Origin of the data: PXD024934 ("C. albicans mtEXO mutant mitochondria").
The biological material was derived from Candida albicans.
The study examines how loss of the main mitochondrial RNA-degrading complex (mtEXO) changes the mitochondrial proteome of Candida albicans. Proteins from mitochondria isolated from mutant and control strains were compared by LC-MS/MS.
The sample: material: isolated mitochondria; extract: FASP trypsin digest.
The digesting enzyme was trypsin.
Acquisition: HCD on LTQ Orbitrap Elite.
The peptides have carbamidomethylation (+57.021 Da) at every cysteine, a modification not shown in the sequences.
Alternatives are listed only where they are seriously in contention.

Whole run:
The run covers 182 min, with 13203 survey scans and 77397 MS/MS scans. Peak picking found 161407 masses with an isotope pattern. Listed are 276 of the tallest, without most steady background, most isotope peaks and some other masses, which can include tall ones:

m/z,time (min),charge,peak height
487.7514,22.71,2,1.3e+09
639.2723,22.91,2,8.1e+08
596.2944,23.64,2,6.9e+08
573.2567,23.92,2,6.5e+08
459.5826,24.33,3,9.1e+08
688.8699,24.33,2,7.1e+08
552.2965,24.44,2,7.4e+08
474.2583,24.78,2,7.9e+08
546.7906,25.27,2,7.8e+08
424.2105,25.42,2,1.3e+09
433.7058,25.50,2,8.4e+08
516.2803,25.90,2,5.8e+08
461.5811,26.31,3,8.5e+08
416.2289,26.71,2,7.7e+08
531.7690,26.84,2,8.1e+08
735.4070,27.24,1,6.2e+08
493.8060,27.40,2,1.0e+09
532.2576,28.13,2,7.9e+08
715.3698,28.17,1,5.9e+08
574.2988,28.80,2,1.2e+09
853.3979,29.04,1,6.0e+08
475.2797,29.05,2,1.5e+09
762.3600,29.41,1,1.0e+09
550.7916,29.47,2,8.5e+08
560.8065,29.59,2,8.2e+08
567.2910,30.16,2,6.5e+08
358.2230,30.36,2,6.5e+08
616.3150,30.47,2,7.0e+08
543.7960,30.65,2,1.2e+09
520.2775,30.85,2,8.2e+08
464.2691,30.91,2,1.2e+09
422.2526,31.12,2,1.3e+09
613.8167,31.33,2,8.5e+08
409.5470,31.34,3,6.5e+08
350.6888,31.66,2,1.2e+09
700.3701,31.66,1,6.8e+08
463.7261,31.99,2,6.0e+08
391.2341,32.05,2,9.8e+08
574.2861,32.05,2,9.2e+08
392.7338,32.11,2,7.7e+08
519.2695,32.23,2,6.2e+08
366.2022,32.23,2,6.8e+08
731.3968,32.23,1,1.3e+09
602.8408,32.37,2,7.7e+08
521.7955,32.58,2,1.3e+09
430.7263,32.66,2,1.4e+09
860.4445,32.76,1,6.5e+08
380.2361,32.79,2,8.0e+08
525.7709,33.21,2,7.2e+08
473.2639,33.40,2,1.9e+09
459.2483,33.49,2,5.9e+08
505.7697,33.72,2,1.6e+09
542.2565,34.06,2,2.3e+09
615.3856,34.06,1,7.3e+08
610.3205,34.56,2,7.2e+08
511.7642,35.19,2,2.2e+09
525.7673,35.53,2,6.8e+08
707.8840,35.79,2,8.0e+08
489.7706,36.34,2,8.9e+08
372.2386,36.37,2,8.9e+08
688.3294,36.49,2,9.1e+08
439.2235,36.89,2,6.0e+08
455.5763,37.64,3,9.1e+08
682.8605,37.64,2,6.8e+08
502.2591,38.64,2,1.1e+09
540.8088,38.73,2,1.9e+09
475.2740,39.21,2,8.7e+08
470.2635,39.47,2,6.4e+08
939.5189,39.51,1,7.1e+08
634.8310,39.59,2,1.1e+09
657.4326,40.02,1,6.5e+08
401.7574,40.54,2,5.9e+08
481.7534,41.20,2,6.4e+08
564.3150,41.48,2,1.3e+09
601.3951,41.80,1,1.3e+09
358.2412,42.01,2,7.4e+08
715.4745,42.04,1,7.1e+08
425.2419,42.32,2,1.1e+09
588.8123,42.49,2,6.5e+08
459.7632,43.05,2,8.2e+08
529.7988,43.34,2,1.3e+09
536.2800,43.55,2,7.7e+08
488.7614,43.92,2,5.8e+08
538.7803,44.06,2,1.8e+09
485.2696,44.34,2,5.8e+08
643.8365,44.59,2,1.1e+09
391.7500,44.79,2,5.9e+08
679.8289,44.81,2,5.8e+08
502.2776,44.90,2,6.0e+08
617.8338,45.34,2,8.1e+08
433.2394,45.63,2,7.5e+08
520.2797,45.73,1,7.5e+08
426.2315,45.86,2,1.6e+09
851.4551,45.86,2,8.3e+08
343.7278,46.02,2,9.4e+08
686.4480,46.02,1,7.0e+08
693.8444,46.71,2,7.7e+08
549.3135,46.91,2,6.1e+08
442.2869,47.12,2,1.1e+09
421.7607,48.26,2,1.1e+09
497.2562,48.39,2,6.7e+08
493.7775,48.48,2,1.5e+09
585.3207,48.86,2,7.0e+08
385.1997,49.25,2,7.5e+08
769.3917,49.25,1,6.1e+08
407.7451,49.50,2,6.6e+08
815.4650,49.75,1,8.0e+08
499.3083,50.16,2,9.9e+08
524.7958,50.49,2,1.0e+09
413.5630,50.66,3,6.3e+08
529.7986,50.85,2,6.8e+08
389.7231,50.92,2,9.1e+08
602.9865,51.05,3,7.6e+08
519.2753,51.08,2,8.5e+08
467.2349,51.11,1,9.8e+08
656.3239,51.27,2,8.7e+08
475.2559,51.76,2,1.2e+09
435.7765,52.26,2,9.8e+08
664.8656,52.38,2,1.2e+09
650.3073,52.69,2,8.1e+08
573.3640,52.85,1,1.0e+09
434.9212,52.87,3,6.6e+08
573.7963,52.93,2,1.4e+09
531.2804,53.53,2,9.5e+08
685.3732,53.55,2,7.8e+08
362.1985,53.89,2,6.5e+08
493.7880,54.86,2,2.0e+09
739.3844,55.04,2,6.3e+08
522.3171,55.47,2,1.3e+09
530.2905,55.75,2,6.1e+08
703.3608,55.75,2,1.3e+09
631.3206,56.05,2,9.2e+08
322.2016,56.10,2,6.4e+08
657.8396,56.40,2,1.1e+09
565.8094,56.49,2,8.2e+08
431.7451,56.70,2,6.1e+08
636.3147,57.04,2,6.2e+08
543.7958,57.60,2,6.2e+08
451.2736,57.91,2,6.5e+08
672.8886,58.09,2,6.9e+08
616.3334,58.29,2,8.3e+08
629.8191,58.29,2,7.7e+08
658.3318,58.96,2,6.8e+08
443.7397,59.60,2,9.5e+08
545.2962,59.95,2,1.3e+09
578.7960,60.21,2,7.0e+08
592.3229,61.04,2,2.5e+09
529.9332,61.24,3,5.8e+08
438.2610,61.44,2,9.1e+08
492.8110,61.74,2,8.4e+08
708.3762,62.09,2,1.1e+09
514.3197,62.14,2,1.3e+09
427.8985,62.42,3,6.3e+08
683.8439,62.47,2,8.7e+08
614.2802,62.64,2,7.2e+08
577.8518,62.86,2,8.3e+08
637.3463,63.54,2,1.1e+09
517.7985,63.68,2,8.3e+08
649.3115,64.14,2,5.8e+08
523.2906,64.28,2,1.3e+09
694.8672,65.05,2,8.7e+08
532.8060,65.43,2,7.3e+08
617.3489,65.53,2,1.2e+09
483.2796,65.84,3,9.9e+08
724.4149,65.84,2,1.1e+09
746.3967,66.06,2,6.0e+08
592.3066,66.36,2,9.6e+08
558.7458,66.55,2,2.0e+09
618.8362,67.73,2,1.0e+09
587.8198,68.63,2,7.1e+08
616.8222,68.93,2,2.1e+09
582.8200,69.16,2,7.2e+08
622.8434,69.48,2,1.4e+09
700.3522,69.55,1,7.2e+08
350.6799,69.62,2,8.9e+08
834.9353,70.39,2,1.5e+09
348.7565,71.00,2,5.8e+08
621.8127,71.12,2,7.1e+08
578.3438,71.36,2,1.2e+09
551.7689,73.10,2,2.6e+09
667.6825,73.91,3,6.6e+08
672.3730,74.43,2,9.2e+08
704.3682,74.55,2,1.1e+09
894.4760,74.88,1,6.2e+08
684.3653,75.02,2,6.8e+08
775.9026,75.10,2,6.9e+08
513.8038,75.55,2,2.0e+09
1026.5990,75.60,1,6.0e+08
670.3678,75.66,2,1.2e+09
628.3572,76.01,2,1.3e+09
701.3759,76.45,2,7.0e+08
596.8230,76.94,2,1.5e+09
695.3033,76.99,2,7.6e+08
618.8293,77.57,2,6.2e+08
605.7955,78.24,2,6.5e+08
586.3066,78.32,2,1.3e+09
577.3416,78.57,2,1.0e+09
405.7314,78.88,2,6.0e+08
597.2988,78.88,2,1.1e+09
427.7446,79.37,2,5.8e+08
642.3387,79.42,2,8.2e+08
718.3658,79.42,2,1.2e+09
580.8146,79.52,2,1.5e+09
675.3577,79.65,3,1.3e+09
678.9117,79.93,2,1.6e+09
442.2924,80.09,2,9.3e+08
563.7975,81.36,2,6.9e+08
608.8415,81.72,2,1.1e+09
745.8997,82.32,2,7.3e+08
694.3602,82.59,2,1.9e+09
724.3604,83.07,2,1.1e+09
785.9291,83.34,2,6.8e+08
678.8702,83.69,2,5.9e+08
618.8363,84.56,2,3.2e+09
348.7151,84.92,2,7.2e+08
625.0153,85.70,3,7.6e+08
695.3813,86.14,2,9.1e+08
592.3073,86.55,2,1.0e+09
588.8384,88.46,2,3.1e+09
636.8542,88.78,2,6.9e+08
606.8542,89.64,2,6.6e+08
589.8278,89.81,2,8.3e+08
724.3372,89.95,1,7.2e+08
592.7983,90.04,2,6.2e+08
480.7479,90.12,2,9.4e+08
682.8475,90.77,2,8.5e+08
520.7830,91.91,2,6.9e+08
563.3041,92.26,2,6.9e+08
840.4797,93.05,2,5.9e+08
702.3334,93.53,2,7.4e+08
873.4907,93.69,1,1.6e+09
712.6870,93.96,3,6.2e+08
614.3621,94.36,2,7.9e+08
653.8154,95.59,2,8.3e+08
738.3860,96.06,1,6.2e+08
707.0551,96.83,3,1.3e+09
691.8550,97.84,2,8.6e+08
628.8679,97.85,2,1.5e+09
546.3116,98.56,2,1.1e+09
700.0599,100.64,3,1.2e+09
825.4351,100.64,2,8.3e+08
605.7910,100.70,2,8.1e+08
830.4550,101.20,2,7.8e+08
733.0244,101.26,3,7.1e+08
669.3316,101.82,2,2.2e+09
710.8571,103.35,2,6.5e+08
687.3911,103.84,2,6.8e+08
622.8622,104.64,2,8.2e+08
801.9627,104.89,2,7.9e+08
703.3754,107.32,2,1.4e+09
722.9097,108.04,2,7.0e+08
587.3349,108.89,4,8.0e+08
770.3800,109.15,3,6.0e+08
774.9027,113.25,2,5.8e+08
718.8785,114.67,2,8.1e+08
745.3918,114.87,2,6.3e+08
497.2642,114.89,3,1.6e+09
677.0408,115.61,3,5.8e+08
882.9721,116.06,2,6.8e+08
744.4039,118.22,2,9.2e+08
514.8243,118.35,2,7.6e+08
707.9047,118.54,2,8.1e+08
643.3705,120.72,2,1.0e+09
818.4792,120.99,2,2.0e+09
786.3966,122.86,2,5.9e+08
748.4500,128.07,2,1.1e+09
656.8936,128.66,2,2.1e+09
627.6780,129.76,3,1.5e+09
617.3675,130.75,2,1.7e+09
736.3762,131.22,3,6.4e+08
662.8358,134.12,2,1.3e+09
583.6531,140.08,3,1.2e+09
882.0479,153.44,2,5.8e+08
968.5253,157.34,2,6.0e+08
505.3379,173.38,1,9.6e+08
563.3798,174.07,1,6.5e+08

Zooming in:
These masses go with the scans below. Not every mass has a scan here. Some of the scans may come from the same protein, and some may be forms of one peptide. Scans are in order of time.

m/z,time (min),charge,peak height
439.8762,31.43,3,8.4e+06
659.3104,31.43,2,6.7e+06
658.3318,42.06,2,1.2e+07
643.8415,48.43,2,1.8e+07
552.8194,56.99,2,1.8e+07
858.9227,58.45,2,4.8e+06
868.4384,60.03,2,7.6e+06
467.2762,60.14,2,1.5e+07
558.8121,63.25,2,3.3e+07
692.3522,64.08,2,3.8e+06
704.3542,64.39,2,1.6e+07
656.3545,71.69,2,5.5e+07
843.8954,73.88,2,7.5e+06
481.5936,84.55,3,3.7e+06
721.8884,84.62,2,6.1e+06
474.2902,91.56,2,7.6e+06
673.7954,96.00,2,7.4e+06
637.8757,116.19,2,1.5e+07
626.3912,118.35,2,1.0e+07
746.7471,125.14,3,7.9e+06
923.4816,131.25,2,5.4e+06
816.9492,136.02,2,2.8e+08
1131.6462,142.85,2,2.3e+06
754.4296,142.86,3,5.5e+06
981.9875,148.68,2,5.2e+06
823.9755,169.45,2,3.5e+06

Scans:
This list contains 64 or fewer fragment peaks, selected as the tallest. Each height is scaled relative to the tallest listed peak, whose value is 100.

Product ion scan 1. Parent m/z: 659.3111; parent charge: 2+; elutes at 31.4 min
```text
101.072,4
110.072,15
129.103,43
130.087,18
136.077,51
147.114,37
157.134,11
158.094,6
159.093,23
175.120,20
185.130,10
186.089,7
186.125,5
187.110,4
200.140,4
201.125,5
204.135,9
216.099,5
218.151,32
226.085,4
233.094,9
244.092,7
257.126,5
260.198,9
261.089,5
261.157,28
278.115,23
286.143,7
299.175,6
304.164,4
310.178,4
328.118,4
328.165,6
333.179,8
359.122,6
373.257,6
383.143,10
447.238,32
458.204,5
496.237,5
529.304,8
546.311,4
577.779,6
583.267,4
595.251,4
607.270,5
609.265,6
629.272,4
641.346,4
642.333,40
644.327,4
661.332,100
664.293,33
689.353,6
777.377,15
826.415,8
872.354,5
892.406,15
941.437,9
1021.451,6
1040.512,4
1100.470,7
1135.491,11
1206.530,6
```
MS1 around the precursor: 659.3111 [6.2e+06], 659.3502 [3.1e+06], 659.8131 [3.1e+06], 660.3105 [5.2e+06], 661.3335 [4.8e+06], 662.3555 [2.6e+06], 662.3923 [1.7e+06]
Call: YNVDHNEIDAK
Posterior probability: 99%
Source protein: Ecm29p (ECM29, A0A1D8PKU7)
Peaks accounted for:
immonium Y: 136.077
y1-H2O: 129.103
y1: 147.114
y2: 218.151
b2: 278.115
y1-NH3: 130.087
immonium H: 110.072
y8: 941.437
y7: 826.415
y3: 333.179
b9: 1100.470
y10^2+: 577.779
y6: 689.353
b7: 872.354
b2-NH3: 261.089
y2-NH3: 201.125
y2-H2O: 200.140
y9: 1040.512
b5: 629.272

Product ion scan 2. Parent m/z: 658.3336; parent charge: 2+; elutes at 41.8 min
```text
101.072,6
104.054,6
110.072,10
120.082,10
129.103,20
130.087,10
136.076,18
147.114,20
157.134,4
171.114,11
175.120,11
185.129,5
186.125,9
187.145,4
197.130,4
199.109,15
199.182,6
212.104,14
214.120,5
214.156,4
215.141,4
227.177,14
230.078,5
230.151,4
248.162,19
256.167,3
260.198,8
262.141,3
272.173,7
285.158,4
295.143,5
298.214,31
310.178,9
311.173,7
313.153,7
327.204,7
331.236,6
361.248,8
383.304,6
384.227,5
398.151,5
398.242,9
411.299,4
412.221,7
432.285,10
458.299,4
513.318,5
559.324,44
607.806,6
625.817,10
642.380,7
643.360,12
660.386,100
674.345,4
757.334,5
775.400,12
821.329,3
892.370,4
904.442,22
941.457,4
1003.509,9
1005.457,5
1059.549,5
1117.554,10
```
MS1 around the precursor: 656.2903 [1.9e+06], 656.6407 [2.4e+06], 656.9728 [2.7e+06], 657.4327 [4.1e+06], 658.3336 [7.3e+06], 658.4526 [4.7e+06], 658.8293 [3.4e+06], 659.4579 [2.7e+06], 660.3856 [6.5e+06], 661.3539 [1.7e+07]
Call: TPNVETDPTSVR
Posterior probability: 99%
Source protein: Ecm29p (ECM29, A0A1D8PKU7)
Peaks accounted for:
y5: 559.324
y8: 904.442
b2: 199.109
y7: 775.400
a2: 171.114
y1: 175.120
y10: 1117.554
y9: 1003.509
b4: 412.221
internal-PNV: 311.173
b3: 313.153
y11^2+: 607.806
b7: 757.334
b3-H2O: 295.143
a4: 384.227
a3: 285.158
y6: 674.345

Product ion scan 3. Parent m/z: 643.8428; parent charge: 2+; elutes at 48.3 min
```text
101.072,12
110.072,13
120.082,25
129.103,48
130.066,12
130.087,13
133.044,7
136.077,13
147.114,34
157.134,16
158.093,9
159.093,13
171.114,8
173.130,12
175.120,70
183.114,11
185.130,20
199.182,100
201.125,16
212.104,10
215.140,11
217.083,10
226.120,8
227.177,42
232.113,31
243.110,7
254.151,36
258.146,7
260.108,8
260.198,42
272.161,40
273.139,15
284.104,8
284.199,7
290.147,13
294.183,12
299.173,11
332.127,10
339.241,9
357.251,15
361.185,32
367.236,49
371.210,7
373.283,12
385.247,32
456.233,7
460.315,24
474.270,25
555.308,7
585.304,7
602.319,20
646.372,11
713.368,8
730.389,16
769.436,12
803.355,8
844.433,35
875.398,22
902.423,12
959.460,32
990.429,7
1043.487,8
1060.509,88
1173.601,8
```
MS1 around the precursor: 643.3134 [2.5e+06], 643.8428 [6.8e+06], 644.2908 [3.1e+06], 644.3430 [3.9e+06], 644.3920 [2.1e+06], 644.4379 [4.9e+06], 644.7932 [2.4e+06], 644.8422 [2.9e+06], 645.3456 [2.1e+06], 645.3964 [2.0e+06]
Call: LLTDNQQLADR
Posterior probability: 99%
Source protein: Ecm29p (ECM29, A0A1D8PKU7)
Peaks accounted for:
a2: 199.182
y9: 1060.509
y1: 175.120
b2: 227.177
y7: 844.433
y8: 959.460
y3: 361.185
y4: 474.270
y6: 730.389
y2: 290.147
immonium Q: 101.072
y1-NH3: 158.093
y10: 1173.601
y9-NH3: 1043.487
y6-NH3: 713.368
y5-NH3: 585.304

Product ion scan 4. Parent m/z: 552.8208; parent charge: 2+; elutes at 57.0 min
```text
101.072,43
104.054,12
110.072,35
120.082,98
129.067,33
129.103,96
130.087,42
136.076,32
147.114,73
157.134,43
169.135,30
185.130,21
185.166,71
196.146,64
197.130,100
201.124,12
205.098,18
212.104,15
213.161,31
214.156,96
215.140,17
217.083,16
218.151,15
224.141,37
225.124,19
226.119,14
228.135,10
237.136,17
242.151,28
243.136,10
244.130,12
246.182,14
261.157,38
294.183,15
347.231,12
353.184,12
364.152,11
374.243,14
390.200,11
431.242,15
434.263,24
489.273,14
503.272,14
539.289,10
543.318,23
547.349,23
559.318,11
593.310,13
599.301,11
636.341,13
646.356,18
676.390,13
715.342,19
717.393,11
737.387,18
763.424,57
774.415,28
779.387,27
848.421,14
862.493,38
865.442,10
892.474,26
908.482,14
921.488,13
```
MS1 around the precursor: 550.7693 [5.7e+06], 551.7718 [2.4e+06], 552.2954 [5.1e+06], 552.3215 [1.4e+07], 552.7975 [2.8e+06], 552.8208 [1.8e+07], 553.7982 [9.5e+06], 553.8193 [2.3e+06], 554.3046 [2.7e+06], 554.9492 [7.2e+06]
Call: QLVSEISTVK isolated at M+1
Posterior probability: 99%
Source protein: Transcriptional regulator (SIN3, A0A1D8PCC3)
Peaks accounted for:
a2: 214.156
y1-H2O: 129.103
y1: 147.114
y7: 763.424
a1: 101.072
y1-NH3: 130.087
y8: 862.493
b2-H2O: 224.141
b2: 242.151
y4: 434.263
y5: 547.349
parent-H2O^2+: 543.318
b2-NH3: 225.124
y2: 246.182
y6: 676.390
y3: 347.231
b5-H2O: 539.289

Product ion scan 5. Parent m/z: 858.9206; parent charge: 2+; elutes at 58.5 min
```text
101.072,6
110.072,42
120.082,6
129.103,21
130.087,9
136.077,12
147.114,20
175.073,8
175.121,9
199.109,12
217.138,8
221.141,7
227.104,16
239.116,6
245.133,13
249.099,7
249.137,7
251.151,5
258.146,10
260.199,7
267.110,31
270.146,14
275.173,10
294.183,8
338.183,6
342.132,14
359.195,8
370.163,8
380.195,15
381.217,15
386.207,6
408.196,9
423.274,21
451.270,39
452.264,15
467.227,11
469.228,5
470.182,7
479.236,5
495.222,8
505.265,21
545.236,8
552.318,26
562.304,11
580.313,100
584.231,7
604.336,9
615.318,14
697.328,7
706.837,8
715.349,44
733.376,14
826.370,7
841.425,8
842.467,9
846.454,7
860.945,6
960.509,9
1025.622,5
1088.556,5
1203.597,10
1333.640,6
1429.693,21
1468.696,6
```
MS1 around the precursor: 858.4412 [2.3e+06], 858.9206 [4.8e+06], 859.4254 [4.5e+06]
Call: SSLPEDQNLEVTEQK
Posterior probability: 99%
Source protein: Transcriptional regulator (SIN3, A0A1D8PCC3)
Peaks accounted for:
y12^2+: 715.349
y1-H2O: 129.103
y12: 1429.693
y4: 505.265
y1: 147.114
b3-H2O: 270.146
internal-PED: 342.132
y6: 733.376
y2: 275.173
y2-NH3: 258.146
y10: 1203.597
y8: 960.509
y5: 604.336
y1-NH3: 130.087
y12-NH3^2+: 706.837
b2: 175.073
y7: 846.454
internal-PEDQN: 584.231
y3-H2O: 386.207
immonium Q: 101.072
y9: 1088.556

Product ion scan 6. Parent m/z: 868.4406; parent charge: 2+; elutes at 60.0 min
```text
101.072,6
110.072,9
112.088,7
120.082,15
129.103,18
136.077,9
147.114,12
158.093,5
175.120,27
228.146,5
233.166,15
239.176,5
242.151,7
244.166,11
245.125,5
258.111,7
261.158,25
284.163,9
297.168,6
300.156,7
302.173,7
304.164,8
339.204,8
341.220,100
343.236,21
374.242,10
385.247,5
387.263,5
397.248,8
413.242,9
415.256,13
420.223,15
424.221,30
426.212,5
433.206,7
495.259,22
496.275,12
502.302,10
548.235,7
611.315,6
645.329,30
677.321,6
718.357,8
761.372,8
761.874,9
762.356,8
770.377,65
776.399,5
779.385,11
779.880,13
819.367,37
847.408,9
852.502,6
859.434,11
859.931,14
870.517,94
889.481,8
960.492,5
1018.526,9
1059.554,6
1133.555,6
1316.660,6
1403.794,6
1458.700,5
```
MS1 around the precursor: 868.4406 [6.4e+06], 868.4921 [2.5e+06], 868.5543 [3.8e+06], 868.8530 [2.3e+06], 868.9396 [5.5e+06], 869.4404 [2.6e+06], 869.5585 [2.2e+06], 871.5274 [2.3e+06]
Call: FLADRDELVQESASR
Posterior probability: 99%
Source protein: Ecm29p (ECM29, A0A1D8PKU7)
Peaks accounted for:
internal-LVQ: 341.220
y11^2+: 645.329
y1: 175.120
b2: 261.158
immonium F: 120.082
a2: 233.166
y4: 420.223
parent-NH3^2+: 859.931
parent-H2O^2+: 859.434
y9: 1018.526
b7: 847.408
y8: 889.481
b6: 718.357
immonium R-NH3: 112.088
internal-LAD: 300.156
immonium Q: 101.072
b11: 1316.660
b9: 1059.554
y10: 1133.555
y6: 677.321
y2-NH3: 245.125
y7: 776.399
b8: 960.492
y13-NH3: 1458.700
y1-NH3: 158.093

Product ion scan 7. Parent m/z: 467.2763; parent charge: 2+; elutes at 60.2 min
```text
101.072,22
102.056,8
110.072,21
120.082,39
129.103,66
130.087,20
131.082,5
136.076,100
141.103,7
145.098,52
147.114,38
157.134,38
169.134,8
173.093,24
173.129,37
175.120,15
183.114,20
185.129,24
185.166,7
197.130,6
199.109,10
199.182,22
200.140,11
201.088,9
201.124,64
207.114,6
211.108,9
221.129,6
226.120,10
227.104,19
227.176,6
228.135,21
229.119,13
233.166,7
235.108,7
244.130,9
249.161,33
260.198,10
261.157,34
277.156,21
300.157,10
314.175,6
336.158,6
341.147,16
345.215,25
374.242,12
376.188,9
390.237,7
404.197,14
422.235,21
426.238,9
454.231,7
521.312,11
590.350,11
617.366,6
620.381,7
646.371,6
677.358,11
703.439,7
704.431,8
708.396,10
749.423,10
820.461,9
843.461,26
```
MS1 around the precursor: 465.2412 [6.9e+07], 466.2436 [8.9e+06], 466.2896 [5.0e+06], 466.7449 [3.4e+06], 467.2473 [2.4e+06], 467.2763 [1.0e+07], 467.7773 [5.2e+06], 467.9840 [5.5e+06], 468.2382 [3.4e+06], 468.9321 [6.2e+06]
Call: LAEVFINK
Posterior probability: 99%
Source protein: Transcriptional regulator (SIN3, A0A1D8PCC3)
Peaks accounted for:
y1-H2O: 129.103
immonium F: 120.082
a2: 157.134
y1: 147.114
y2: 261.157
b2: 185.129
y1-NH3: 130.087
y3: 374.242
y4: 521.312
internal-AEV: 300.157
y6: 749.423
internal-EVF: 376.188
y2-NH3: 244.130
y7: 820.461
immonium E: 102.056
y5: 620.381
b3: 314.175

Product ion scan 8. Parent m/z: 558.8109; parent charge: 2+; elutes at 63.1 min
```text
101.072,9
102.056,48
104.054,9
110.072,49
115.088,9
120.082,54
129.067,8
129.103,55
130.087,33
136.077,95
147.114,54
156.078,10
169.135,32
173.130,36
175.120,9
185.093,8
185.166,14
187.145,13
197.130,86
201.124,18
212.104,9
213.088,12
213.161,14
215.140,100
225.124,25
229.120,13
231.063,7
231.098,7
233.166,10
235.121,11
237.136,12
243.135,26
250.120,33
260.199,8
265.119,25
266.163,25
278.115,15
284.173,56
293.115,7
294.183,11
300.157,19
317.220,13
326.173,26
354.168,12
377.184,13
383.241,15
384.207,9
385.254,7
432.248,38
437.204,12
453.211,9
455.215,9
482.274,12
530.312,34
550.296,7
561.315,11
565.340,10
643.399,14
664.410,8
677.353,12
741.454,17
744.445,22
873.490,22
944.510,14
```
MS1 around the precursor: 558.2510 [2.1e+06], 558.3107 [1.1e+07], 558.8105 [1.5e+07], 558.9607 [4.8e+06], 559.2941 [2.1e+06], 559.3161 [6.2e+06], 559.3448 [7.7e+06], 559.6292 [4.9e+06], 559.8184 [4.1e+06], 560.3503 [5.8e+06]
Call: ELETIFVHK isolated at M+1
Posterior probability: 90%
Lower-ranked matches: SLDHVGLTFK (confidence 5%)
Source protein: very-long-chain enoyl-CoA reductase (TSC13, A0A1D8PCD8)
Peaks accounted for (best match):
a2: 215.140
y2: 284.173
y1-H2O: 129.103
y1: 147.114
immonium F: 120.082
immonium H: 110.072
a1: 102.056
y4: 530.312
y1-NH3: 130.087
b2: 243.135
y2-H2O: 266.163
b2-H2O: 225.124
y7: 873.490
y6: 744.445
y3: 383.241
y5: 643.399
b3-H2O: 354.168
internal-FVH: 384.207
b4-H2O: 455.215

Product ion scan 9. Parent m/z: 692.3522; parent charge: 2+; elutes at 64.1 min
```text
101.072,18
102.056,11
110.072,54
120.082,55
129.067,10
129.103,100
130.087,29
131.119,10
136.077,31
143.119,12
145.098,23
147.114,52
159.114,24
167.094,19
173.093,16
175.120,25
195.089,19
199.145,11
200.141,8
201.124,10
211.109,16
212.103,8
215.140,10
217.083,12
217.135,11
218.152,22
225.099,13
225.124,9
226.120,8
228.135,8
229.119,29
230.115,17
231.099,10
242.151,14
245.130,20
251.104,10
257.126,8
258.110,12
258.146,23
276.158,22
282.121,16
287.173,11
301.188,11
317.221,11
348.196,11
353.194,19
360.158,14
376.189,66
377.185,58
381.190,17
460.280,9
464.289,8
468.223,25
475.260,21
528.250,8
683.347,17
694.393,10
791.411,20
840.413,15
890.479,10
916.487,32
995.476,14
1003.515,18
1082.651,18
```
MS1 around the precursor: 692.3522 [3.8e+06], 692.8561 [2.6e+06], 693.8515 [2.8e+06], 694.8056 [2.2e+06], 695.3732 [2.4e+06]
Call: SVGHSPLMDAIEK
Posterior probability: 99%
Source protein: Ecm29p (ECM29, A0A1D8PKU7)
Peaks accounted for:
y1-H2O: 129.103
immonium H: 110.072
y1: 147.114
y8: 916.487
y1-NH3: 130.087
b5: 468.223
a2: 159.114
y2-H2O: 258.146
y2: 276.158
a4: 353.194
y9: 1003.515
b4: 381.190
parent-H2O^2+: 683.347
internal-GHS: 282.121
internal-LMD: 360.158
b10: 995.476
immonium E: 102.056
y4: 460.280
internal-PLMDA: 528.250
b3-H2O: 226.120

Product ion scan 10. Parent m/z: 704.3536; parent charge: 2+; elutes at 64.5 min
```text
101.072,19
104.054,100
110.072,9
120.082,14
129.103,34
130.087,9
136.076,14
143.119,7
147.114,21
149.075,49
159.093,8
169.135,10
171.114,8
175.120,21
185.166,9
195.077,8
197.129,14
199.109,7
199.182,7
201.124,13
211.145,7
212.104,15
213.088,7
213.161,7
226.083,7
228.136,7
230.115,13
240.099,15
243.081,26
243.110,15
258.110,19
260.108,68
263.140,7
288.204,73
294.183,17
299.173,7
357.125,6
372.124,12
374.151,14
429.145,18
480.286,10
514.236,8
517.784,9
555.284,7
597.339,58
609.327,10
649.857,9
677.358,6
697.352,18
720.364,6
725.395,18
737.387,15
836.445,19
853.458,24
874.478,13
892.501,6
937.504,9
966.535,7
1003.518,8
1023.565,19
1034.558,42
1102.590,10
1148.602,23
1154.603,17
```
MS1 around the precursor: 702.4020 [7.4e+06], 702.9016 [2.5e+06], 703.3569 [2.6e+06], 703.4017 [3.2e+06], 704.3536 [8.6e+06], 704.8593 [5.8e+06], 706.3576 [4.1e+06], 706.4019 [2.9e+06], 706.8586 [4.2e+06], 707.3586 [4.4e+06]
Call: MQNPTVQESVFK
Posterior probability: 99%
Source protein: Ecm29p (ECM29, A0A1D8PKU7)
Peaks accounted for:
immonium M: 104.054
b2: 260.108
y9: 1034.558
y1-H2O: 129.103
b2-NH3: 243.081
y10: 1148.602
y1: 147.114
immonium Q: 101.072
y2: 294.183
y6: 737.387
b3: 374.151
immonium F: 120.082
y4: 480.286
y5: 609.327
y1-NH3: 130.087
y9^2+: 517.784
y8: 937.504
internal-PTVQE: 555.284
y6-NH3: 720.364
b3-NH3: 357.125

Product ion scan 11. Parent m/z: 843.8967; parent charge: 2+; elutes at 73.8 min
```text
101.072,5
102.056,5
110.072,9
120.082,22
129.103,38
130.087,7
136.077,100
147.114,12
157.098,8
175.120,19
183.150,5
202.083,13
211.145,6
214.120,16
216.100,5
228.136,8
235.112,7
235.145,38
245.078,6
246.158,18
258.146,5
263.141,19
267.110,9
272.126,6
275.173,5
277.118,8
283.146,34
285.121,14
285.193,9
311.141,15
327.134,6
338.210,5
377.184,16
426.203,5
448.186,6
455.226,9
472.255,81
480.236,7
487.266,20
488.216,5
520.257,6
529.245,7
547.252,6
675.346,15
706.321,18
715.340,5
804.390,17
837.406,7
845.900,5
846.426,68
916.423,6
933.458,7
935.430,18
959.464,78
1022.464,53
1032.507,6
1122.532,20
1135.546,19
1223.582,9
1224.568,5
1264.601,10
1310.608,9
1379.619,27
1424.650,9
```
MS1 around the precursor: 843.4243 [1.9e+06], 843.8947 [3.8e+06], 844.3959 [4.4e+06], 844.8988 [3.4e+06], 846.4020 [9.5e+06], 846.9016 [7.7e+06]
Call: YVNSTYPFQDPEAR
Posterior probability: 99%
Source protein: Ecm29p (ECM29, A0A1D8PKU7)
Peaks accounted for:
immonium Y: 136.077
y4: 472.255
y8: 959.464
a2: 235.145
immonium F: 120.082
y9: 1122.532
y1: 175.120
b2: 263.141
y2: 246.158
b3: 377.184
internal-VN: 214.120
internal-NS: 202.083
y4-NH3: 455.226
y11: 1310.608
y12: 1424.650
y10: 1223.582
y8^2+: 480.236
b5-H2O: 547.252
internal-PFQD: 488.216
immonium E: 102.056
y6: 715.340
immonium Q: 101.072

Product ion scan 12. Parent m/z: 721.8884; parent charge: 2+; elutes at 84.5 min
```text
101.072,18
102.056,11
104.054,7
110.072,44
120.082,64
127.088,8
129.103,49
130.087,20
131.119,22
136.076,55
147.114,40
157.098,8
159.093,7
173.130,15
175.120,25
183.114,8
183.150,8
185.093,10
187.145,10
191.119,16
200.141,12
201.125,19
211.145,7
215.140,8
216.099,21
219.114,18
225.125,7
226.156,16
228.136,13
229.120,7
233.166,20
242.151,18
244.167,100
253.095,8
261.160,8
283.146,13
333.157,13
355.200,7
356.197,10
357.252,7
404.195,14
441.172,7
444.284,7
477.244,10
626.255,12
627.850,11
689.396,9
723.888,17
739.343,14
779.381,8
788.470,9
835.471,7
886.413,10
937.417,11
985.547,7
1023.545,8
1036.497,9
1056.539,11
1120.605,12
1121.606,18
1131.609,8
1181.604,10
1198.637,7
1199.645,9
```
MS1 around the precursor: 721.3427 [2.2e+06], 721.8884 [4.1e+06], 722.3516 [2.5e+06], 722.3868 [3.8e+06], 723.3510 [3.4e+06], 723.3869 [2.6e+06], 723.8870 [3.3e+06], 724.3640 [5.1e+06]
Call: TSHDNAIFLSLPK
Posterior probability: 99%
Source protein: Ecm29p (ECM29, A0A1D8PKU7)
Peaks accounted for:
y2: 244.167
immonium F: 120.082
y1-H2O: 129.103
immonium H: 110.072
y1: 147.114
y1-NH3: 130.087
y2-H2O: 226.156
b7: 739.343
b6: 626.255
y11^2+: 627.850
b8: 886.413
b11-H2O: 1181.604
y4: 444.284
y3: 357.252
b4: 441.172

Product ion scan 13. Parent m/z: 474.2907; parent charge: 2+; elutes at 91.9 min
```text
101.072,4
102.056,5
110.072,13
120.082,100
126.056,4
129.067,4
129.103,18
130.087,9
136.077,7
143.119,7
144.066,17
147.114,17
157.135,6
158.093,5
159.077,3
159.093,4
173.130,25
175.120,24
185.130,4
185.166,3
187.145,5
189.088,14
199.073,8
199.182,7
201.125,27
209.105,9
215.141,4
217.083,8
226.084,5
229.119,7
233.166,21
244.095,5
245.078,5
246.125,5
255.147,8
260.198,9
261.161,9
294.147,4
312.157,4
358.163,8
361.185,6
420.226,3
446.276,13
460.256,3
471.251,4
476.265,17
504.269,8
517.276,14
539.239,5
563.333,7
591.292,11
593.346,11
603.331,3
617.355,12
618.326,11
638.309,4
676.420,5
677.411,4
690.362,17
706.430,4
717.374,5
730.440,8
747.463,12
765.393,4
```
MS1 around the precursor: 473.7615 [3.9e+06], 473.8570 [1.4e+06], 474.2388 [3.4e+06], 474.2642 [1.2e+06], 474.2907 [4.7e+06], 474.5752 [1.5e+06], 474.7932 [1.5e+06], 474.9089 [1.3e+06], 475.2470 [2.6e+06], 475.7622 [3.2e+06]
Call: SLAIQFIR
Posterior probability: 98%
Source protein: Ecm29p (ECM29, A0A1D8PKU7)
Peaks accounted for:
immonium F: 120.082
b2: 201.125
a2: 173.130
y1: 175.120
y6: 747.463
y4: 563.333
y5: 676.420
y1-NH3: 158.093
immonium Q: 101.072
internal-AIQF: 460.256

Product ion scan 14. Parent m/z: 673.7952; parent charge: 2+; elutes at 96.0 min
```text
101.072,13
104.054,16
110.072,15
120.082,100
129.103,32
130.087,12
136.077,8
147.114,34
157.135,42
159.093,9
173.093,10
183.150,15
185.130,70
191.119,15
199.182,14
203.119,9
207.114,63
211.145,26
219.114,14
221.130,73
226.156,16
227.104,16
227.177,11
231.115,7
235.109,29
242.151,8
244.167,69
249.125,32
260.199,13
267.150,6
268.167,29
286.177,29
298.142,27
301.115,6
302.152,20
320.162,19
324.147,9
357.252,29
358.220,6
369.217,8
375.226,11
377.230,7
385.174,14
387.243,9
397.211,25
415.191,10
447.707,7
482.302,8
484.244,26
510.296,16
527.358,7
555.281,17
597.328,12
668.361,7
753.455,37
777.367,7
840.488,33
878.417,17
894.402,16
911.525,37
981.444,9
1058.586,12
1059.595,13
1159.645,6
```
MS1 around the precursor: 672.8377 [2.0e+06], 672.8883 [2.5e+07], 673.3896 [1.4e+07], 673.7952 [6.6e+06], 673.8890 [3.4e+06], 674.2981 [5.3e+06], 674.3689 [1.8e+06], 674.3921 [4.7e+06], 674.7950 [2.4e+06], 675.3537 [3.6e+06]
Call: SFMSPEENMFK
Posterior probability: 90%
Source protein: Transcriptional regulator (SIN3, A0A1D8PCC3)
Peaks accounted for:
immonium F: 120.082
a2: 207.114
y1: 147.114
y1-H2O: 129.103
b2: 235.109
y7: 894.402
immonium M: 104.054
y1-NH3: 130.087
y8: 981.444
y7^2+: 447.707

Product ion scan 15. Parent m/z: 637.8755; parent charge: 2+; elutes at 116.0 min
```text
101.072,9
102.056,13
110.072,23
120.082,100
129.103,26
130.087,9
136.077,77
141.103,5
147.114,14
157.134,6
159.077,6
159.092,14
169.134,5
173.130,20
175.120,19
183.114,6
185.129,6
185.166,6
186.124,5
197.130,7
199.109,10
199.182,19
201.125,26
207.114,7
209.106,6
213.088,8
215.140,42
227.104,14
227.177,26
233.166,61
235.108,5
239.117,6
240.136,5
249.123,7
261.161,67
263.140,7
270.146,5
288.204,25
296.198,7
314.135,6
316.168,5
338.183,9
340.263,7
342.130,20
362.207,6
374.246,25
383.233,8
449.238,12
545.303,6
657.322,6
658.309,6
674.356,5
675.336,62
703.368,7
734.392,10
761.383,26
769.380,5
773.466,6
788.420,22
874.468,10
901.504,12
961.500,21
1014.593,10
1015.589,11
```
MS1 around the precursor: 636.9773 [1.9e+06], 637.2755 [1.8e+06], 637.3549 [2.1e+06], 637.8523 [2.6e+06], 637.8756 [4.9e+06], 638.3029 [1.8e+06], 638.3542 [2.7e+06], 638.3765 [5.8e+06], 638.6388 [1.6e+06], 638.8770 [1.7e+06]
Call: FLLLLPESTNK
Posterior probability: 99%
Source protein: Ecm29p (ECM29, A0A1D8PKU7)
Peaks accounted for:
immonium F: 120.082
b2: 261.161
y6: 675.336
a2: 233.166
y1-H2O: 129.103
b3: 374.246
y7: 788.420
y1: 147.114
immonium E: 102.056
y8: 901.504
y4: 449.238
b9 13C: 1015.589
b9: 1014.593
y1-NH3: 130.087
internal-LLL: 340.263
y6-NH3: 658.309
y6-H2O: 657.322
internal-PES: 314.135
y3: 362.207
Another precursor seems to contribute: LSISISEAEVAR, charge 2, m/z 637.85; its peaks: y1 175.120, b2 201.125, y6 674.356, y7 761.383, y8 874.468, y9 961.500

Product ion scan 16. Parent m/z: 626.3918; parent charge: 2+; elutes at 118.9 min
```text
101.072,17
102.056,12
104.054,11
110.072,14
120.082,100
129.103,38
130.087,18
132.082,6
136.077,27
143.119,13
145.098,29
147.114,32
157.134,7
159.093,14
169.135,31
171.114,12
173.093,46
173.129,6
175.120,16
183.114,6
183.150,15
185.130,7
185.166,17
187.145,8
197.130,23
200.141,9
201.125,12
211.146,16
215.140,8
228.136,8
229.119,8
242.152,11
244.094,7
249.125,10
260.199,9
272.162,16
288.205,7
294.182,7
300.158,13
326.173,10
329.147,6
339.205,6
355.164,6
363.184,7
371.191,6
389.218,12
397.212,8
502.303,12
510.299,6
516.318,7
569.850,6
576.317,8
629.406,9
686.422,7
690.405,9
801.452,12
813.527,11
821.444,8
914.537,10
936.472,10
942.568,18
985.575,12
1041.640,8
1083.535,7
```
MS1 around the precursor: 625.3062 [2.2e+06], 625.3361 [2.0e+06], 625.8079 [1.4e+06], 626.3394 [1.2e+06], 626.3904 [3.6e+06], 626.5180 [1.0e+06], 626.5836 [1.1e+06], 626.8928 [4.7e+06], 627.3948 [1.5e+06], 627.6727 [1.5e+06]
Call: LPVEALIQQIK
Posterior probability: 99%
Source protein: Ecm29p (ECM29, A0A1D8PKU7)
Peaks accounted for:
y1-H2O: 129.103
y1: 147.114
y1-NH3: 130.087
y8: 942.568
immonium Q: 101.072
b2: 211.146
a2: 183.150
immonium E: 102.056
y7: 813.527
y2: 260.199
y5: 629.406
y9: 1041.640
y4: 516.318
y10^2+: 569.850
b5: 510.299

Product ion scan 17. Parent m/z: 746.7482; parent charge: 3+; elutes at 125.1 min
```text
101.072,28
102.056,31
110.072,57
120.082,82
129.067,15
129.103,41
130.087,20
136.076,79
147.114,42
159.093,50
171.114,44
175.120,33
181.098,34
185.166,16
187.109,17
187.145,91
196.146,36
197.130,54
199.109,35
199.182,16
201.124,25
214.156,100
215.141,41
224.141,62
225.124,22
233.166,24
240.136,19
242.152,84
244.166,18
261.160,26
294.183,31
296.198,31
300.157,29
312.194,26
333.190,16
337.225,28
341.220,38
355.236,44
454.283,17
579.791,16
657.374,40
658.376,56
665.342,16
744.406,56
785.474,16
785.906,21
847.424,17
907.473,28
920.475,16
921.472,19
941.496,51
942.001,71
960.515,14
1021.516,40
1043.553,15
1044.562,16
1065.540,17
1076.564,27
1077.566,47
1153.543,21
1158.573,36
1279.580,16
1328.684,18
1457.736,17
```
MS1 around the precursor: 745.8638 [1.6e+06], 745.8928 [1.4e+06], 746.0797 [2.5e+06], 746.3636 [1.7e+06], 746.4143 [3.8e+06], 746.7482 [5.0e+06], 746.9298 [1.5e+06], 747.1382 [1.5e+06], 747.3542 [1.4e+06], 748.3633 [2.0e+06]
Call: QLIPTIIEGLHNYPNSISAR isolated at M+2
Posterior probability: 99%
Source protein: Ecm29p (ECM29, A0A1D8PKU7)
Peaks accounted for:
a2: 214.156
b2: 242.152
immonium Y: 136.076
y17^2+ 13C: 942.001
b2-H2O: 224.141
immonium H: 110.072
y7: 744.406
y17^2+: 941.496
b3: 355.236
y9: 1021.516
y10: 1158.573
y1: 175.120
internal-IPT-H2O: 294.183
immonium E: 102.056
internal-IEG: 300.157
a1: 101.072
y8: 907.473
b3-H2O: 337.225
internal-IPT: 312.194
b2-NH3: 225.124
y14^2+: 785.906
y12: 1328.684
y13: 1457.736
y3: 333.190
y10^2+: 579.791

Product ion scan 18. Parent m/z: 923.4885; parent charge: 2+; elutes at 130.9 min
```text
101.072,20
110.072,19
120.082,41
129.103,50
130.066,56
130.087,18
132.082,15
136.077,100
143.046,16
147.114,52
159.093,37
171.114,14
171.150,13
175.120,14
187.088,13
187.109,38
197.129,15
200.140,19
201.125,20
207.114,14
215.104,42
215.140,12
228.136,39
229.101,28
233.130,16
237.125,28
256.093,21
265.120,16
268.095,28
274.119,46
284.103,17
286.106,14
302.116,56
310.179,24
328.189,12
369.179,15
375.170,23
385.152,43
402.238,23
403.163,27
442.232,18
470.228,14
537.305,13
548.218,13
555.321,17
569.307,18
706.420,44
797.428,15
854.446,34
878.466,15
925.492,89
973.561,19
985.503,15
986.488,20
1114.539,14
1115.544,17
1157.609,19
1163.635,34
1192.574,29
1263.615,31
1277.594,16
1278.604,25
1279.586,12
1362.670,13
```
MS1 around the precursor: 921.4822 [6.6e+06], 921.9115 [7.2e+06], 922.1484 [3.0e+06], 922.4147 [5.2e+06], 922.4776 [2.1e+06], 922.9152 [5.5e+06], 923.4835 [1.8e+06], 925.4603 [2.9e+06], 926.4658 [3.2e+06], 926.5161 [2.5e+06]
Call: DVLNLAQDVGDPSLVYK
Posterior probability: 99%
Source protein: Ecm29p (ECM29, A0A1D8PKU7)
Peaks accounted for:
immonium Y: 136.077
y1: 147.114
y1-H2O: 129.103
y6: 706.420
b2: 215.104
a2: 187.109
y2: 310.179
immonium Q: 101.072
y1-NH3: 130.087
b4: 442.232
b5: 555.321
internal-VGDP: 369.179
y8: 878.466
b5-H2O: 537.305
b3: 328.189
Another precursor seems to contribute: DWTYYEMGPYNYIK, charge 2, m/z 921.91; its peaks: b2 302.116, b3 403.163, y6 797.428, y7 854.446, y10 1277.594

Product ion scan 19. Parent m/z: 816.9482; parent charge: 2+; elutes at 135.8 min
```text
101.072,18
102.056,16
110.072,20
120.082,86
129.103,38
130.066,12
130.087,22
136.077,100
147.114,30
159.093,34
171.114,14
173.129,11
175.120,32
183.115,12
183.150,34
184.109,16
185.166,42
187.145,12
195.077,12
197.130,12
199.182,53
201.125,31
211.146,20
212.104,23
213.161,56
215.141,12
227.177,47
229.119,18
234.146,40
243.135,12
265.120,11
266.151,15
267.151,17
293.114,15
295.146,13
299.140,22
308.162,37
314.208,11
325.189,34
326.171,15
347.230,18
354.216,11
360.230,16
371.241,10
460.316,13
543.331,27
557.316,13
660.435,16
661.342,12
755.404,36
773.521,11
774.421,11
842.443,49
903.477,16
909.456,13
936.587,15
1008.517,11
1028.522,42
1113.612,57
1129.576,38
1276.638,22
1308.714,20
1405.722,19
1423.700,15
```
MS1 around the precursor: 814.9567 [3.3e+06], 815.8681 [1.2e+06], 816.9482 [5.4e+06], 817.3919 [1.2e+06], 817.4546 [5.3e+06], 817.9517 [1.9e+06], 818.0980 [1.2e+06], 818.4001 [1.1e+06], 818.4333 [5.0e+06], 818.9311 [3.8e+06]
Call: NPIDEQYLSLLISK
Posterior probability: 99%
Source protein: Ecm29p (ECM29, A0A1D8PKU7)
Peaks accounted for:
immonium Y: 136.077
y2: 234.146
y1-H2O: 129.103
b3-NH3: 308.162
b3: 325.189
y1: 147.114
b2: 212.104
y1-NH3: 130.087
y11: 1308.714
immonium Q: 101.072
y3: 347.230
a2: 184.109
immonium E: 102.056
y6: 660.435
internal-PID: 326.171
y8: 936.587
y4: 460.316
b2-NH3: 195.077
y7: 773.521
internal-LSL: 314.208
Another precursor seems to contribute: IIYEPLELTQAWR, charge 2, m/z 816.45; its peaks: y1 175.120, b2 227.177, y5 661.342, y7 903.477, y9 1113.612, y11 1405.722

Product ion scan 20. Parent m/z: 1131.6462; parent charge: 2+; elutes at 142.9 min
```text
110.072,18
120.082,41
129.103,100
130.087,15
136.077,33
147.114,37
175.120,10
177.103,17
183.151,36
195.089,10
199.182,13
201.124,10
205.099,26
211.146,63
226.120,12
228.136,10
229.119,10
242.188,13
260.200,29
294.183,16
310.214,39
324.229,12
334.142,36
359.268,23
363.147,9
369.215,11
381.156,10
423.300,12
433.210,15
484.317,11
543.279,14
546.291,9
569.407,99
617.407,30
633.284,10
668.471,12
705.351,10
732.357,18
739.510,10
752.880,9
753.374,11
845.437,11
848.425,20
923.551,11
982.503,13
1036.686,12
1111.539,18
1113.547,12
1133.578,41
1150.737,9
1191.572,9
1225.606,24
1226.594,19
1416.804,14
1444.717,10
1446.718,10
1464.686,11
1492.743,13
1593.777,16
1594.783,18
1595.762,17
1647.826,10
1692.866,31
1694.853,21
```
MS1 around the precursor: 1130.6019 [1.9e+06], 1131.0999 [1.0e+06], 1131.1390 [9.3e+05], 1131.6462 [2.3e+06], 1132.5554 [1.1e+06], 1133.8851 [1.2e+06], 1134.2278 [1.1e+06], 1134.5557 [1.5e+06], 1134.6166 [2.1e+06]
Call: GFEVIDALHENPSIAVPIVLK isolated at M+1
Posterior probability: 90%
Source protein: Transcriptional regulator (SIN3, A0A1D8PCC3)
Peaks accounted for:
y1-H2O: 129.103
y5: 569.407
internal-PI: 211.146
immonium F: 120.082
internal-VPI: 310.214
y1: 147.114
internal-PI-CO: 183.151
b3: 334.142
b16: 1692.866
y2: 260.200
b2: 205.099
b11: 1225.606
y3: 359.268
b15 13C: 1594.783
b10: 1111.539
immonium H: 110.072
b7: 732.357
a2: 177.103
b15: 1593.777
y1-NH3: 130.087
b4: 433.210
y13: 1416.804
y2-H2O: 242.188
b9: 982.503
y10: 1036.686
y6: 668.471
internal-PIVL: 423.300
b14-NH3^2+: 753.374
internal-PSIA: 369.215
b8: 845.437
internal-EV: 229.119
internal-SI: 201.124
internal-HEN: 381.156
b13^2+: 705.351
y7: 739.510
b14-H2O^2+: 752.880
b5: 546.291
y11: 1150.737

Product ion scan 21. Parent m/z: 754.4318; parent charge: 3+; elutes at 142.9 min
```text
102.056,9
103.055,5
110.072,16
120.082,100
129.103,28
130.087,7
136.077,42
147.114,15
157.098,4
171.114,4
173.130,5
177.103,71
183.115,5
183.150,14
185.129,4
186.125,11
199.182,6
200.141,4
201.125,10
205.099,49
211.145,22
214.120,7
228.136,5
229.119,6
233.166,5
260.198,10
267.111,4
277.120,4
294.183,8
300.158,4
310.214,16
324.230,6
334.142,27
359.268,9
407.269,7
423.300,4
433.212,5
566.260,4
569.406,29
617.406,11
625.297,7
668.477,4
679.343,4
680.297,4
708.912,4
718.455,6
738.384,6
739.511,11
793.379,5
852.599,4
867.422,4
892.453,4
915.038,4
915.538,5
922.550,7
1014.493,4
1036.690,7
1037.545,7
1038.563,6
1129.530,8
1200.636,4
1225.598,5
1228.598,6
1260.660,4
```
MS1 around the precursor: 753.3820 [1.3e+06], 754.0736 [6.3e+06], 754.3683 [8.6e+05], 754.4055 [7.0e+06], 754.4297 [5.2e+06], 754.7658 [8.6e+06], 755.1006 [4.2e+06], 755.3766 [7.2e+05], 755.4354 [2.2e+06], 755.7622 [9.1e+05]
Call: GFEVIDALHENPSIAVPIVLK
Posterior probability: 90%
Source protein: Transcriptional regulator (SIN3, A0A1D8PCC3)
Peaks accounted for:
immonium F: 120.082
a2: 177.103
b2: 205.099
y5: 569.406
y1-H2O: 129.103
b3: 334.142
internal-PI: 211.145
internal-VPI: 310.214
immonium H: 110.072
y1: 147.114
internal-PI-CO: 183.150
y7: 739.511
internal-SI: 201.125
y2: 260.198
immonium E: 102.056
y3: 359.268
y1-NH3: 130.087
y10: 1036.690
internal-EV: 229.119
y17^2+ 13C: 915.538
b11: 1225.598
b4: 433.212
internal-SI-H2O: 183.115
internal-SI-CO: 173.130
internal-IDA: 300.158
y6: 668.477
y8: 852.599
internal-FE: 277.120
internal-AL: 185.129
internal-AV: 171.114
y17^2+: 915.038
y13^2+: 708.912
internal-HE: 267.111
internal-PIVL: 423.300

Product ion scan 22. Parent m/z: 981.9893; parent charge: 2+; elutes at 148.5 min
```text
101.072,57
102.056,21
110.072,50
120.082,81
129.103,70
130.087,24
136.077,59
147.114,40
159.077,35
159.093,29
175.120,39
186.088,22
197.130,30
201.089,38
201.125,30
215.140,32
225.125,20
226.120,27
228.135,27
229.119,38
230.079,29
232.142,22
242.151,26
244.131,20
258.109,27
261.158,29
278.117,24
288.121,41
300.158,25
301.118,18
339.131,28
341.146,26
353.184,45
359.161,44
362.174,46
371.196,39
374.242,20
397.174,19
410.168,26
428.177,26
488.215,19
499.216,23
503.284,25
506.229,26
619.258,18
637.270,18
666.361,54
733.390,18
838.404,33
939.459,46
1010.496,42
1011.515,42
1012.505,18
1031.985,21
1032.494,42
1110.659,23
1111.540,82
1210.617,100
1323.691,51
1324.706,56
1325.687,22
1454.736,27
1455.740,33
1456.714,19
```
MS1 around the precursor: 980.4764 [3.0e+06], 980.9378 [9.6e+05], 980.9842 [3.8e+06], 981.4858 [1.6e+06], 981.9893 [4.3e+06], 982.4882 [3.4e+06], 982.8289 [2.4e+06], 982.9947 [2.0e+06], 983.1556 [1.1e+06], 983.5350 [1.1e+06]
Call: QGSTAAMNDLLQMVELNK
Posterior probability: 90%
Source protein: Ecm29p (ECM29, A0A1D8PKU7)
Peaks accounted for:
y1-H2O: 129.103
a1: 101.072
y1: 147.114
y2: 261.158
b5-NH3: 428.177
y4: 503.284
y1-NH3: 130.087
b6-NH3: 499.216
b2: 186.088
immonium E: 102.056
y3: 374.242
y2-NH3: 244.131
y6: 733.390
Another precursor seems to contribute: TGEAFMIVTATGDSTFVGR, charge 2, m/z 980.48; its peaks: b2 159.077, y1 175.120, y2 232.142, b3 288.121, b4 359.161, b5 506.229, b6 637.270, y6 666.361, y8 838.404, y9 939.459, y10 1010.496, y11 1111.540, y12 1210.617, y13 1323.691, y14 1454.736

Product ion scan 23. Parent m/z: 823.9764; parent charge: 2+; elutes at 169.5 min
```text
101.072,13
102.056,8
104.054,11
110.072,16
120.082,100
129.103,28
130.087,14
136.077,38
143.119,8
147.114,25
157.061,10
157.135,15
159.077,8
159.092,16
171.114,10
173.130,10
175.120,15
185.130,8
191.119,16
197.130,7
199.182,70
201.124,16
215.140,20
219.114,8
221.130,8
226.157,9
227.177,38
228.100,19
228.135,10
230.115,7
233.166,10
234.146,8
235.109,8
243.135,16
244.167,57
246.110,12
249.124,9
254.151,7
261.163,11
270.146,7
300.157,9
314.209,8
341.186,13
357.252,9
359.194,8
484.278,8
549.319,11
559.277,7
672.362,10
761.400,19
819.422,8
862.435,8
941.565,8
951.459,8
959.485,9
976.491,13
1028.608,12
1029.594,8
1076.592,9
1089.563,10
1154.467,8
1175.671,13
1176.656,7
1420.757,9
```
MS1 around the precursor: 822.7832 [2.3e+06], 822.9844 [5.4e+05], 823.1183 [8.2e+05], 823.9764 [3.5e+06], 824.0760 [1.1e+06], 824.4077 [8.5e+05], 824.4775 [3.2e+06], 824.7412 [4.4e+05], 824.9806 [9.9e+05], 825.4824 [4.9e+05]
Call: LLSSAFSTAVEALIPK
Posterior probability: 99%
Source protein: Ecm29p (ECM29, A0A1D8PKU7)
Peaks accounted for:
immonium F: 120.082
a2: 199.182
y2: 244.167
b2: 227.177
y1-H2O: 129.103
y1: 147.114
internal-SSA-H2O: 228.100
y1-NH3: 130.087
y11: 1175.671
y10: 1028.608
internal-SSA: 246.110
y3: 357.252
internal-AVE: 300.157
y2-H2O: 226.157
immonium E: 102.056
y9: 941.565
b3: 314.209
internal-LSSA: 359.194

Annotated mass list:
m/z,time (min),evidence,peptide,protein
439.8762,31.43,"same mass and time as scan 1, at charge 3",YNVDHNEIDAK,ECM29
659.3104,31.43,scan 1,YNVDHNEIDAK,ECM29
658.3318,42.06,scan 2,TPNVETDPTSVR,ECM29
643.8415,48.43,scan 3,LLTDNQQLADR,ECM29
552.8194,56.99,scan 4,QLVSEISTVK isolated at M+1,SIN3
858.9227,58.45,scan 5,SSLPEDQNLEVTEQK,SIN3
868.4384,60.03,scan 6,FLADRDELVQESASR,ECM29
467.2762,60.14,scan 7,LAEVFINK,SIN3
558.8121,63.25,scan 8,ELETIFVHK isolated at M+1,TSC13
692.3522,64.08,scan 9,SVGHSPLMDAIEK,ECM29
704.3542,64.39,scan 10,MQNPTVQESVFK,ECM29
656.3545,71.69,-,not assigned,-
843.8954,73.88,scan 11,YVNSTYPFQDPEAR,ECM29
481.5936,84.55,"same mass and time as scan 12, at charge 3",TSHDNAIFLSLPK,ECM29
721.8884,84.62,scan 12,TSHDNAIFLSLPK,ECM29
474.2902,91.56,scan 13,SLAIQFIR,ECM29
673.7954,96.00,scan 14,SFMSPEENMFK,SIN3
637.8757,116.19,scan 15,FLLLLPESTNK,ECM29
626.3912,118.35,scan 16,LPVEALIQQIK,ECM29
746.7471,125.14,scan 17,QLIPTIIEGLHNYPNSISAR isolated at M+2,ECM29
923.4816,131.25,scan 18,DVLNLAQDVGDPSLVYK,ECM29
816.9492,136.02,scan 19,NPIDEQYLSLLISK,ECM29
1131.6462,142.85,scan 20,GFEVIDALHENPSIAVPIVLK isolated at M+1,SIN3
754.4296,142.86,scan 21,GFEVIDALHENPSIAVPIVLK,SIN3
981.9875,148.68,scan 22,QGSTAAMNDLLQMVELNK,ECM29
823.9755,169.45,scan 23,LLSSAFSTAVEALIPK,ECM29

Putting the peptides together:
- Scans 1, 2, 3, 6, 9, 10, 11, 12, 13, 15, 16, 17, 18, 19, 22 and 23: 16 peptides of Ecm29p (ECM29, A0A1D8PKU7). These scans cover residues 115-137, 158-177, 211-235, 377-384, 521-534, 607-619, 668-679, 711-726, 1004-1018, 1080-1096, 1129-1139, 1198-1215, 1343-1353 and 1357-1369 of its 1859 residues.
- Scans 4, 5, 7, 14, 20 and 21: 5 peptides of Transcriptional regulator (SIN3, A0A1D8PCC3). These scans cover residues 728-748, 799-808, 843-850, 1145-1155 and 1288-1302 of its 1411 residues.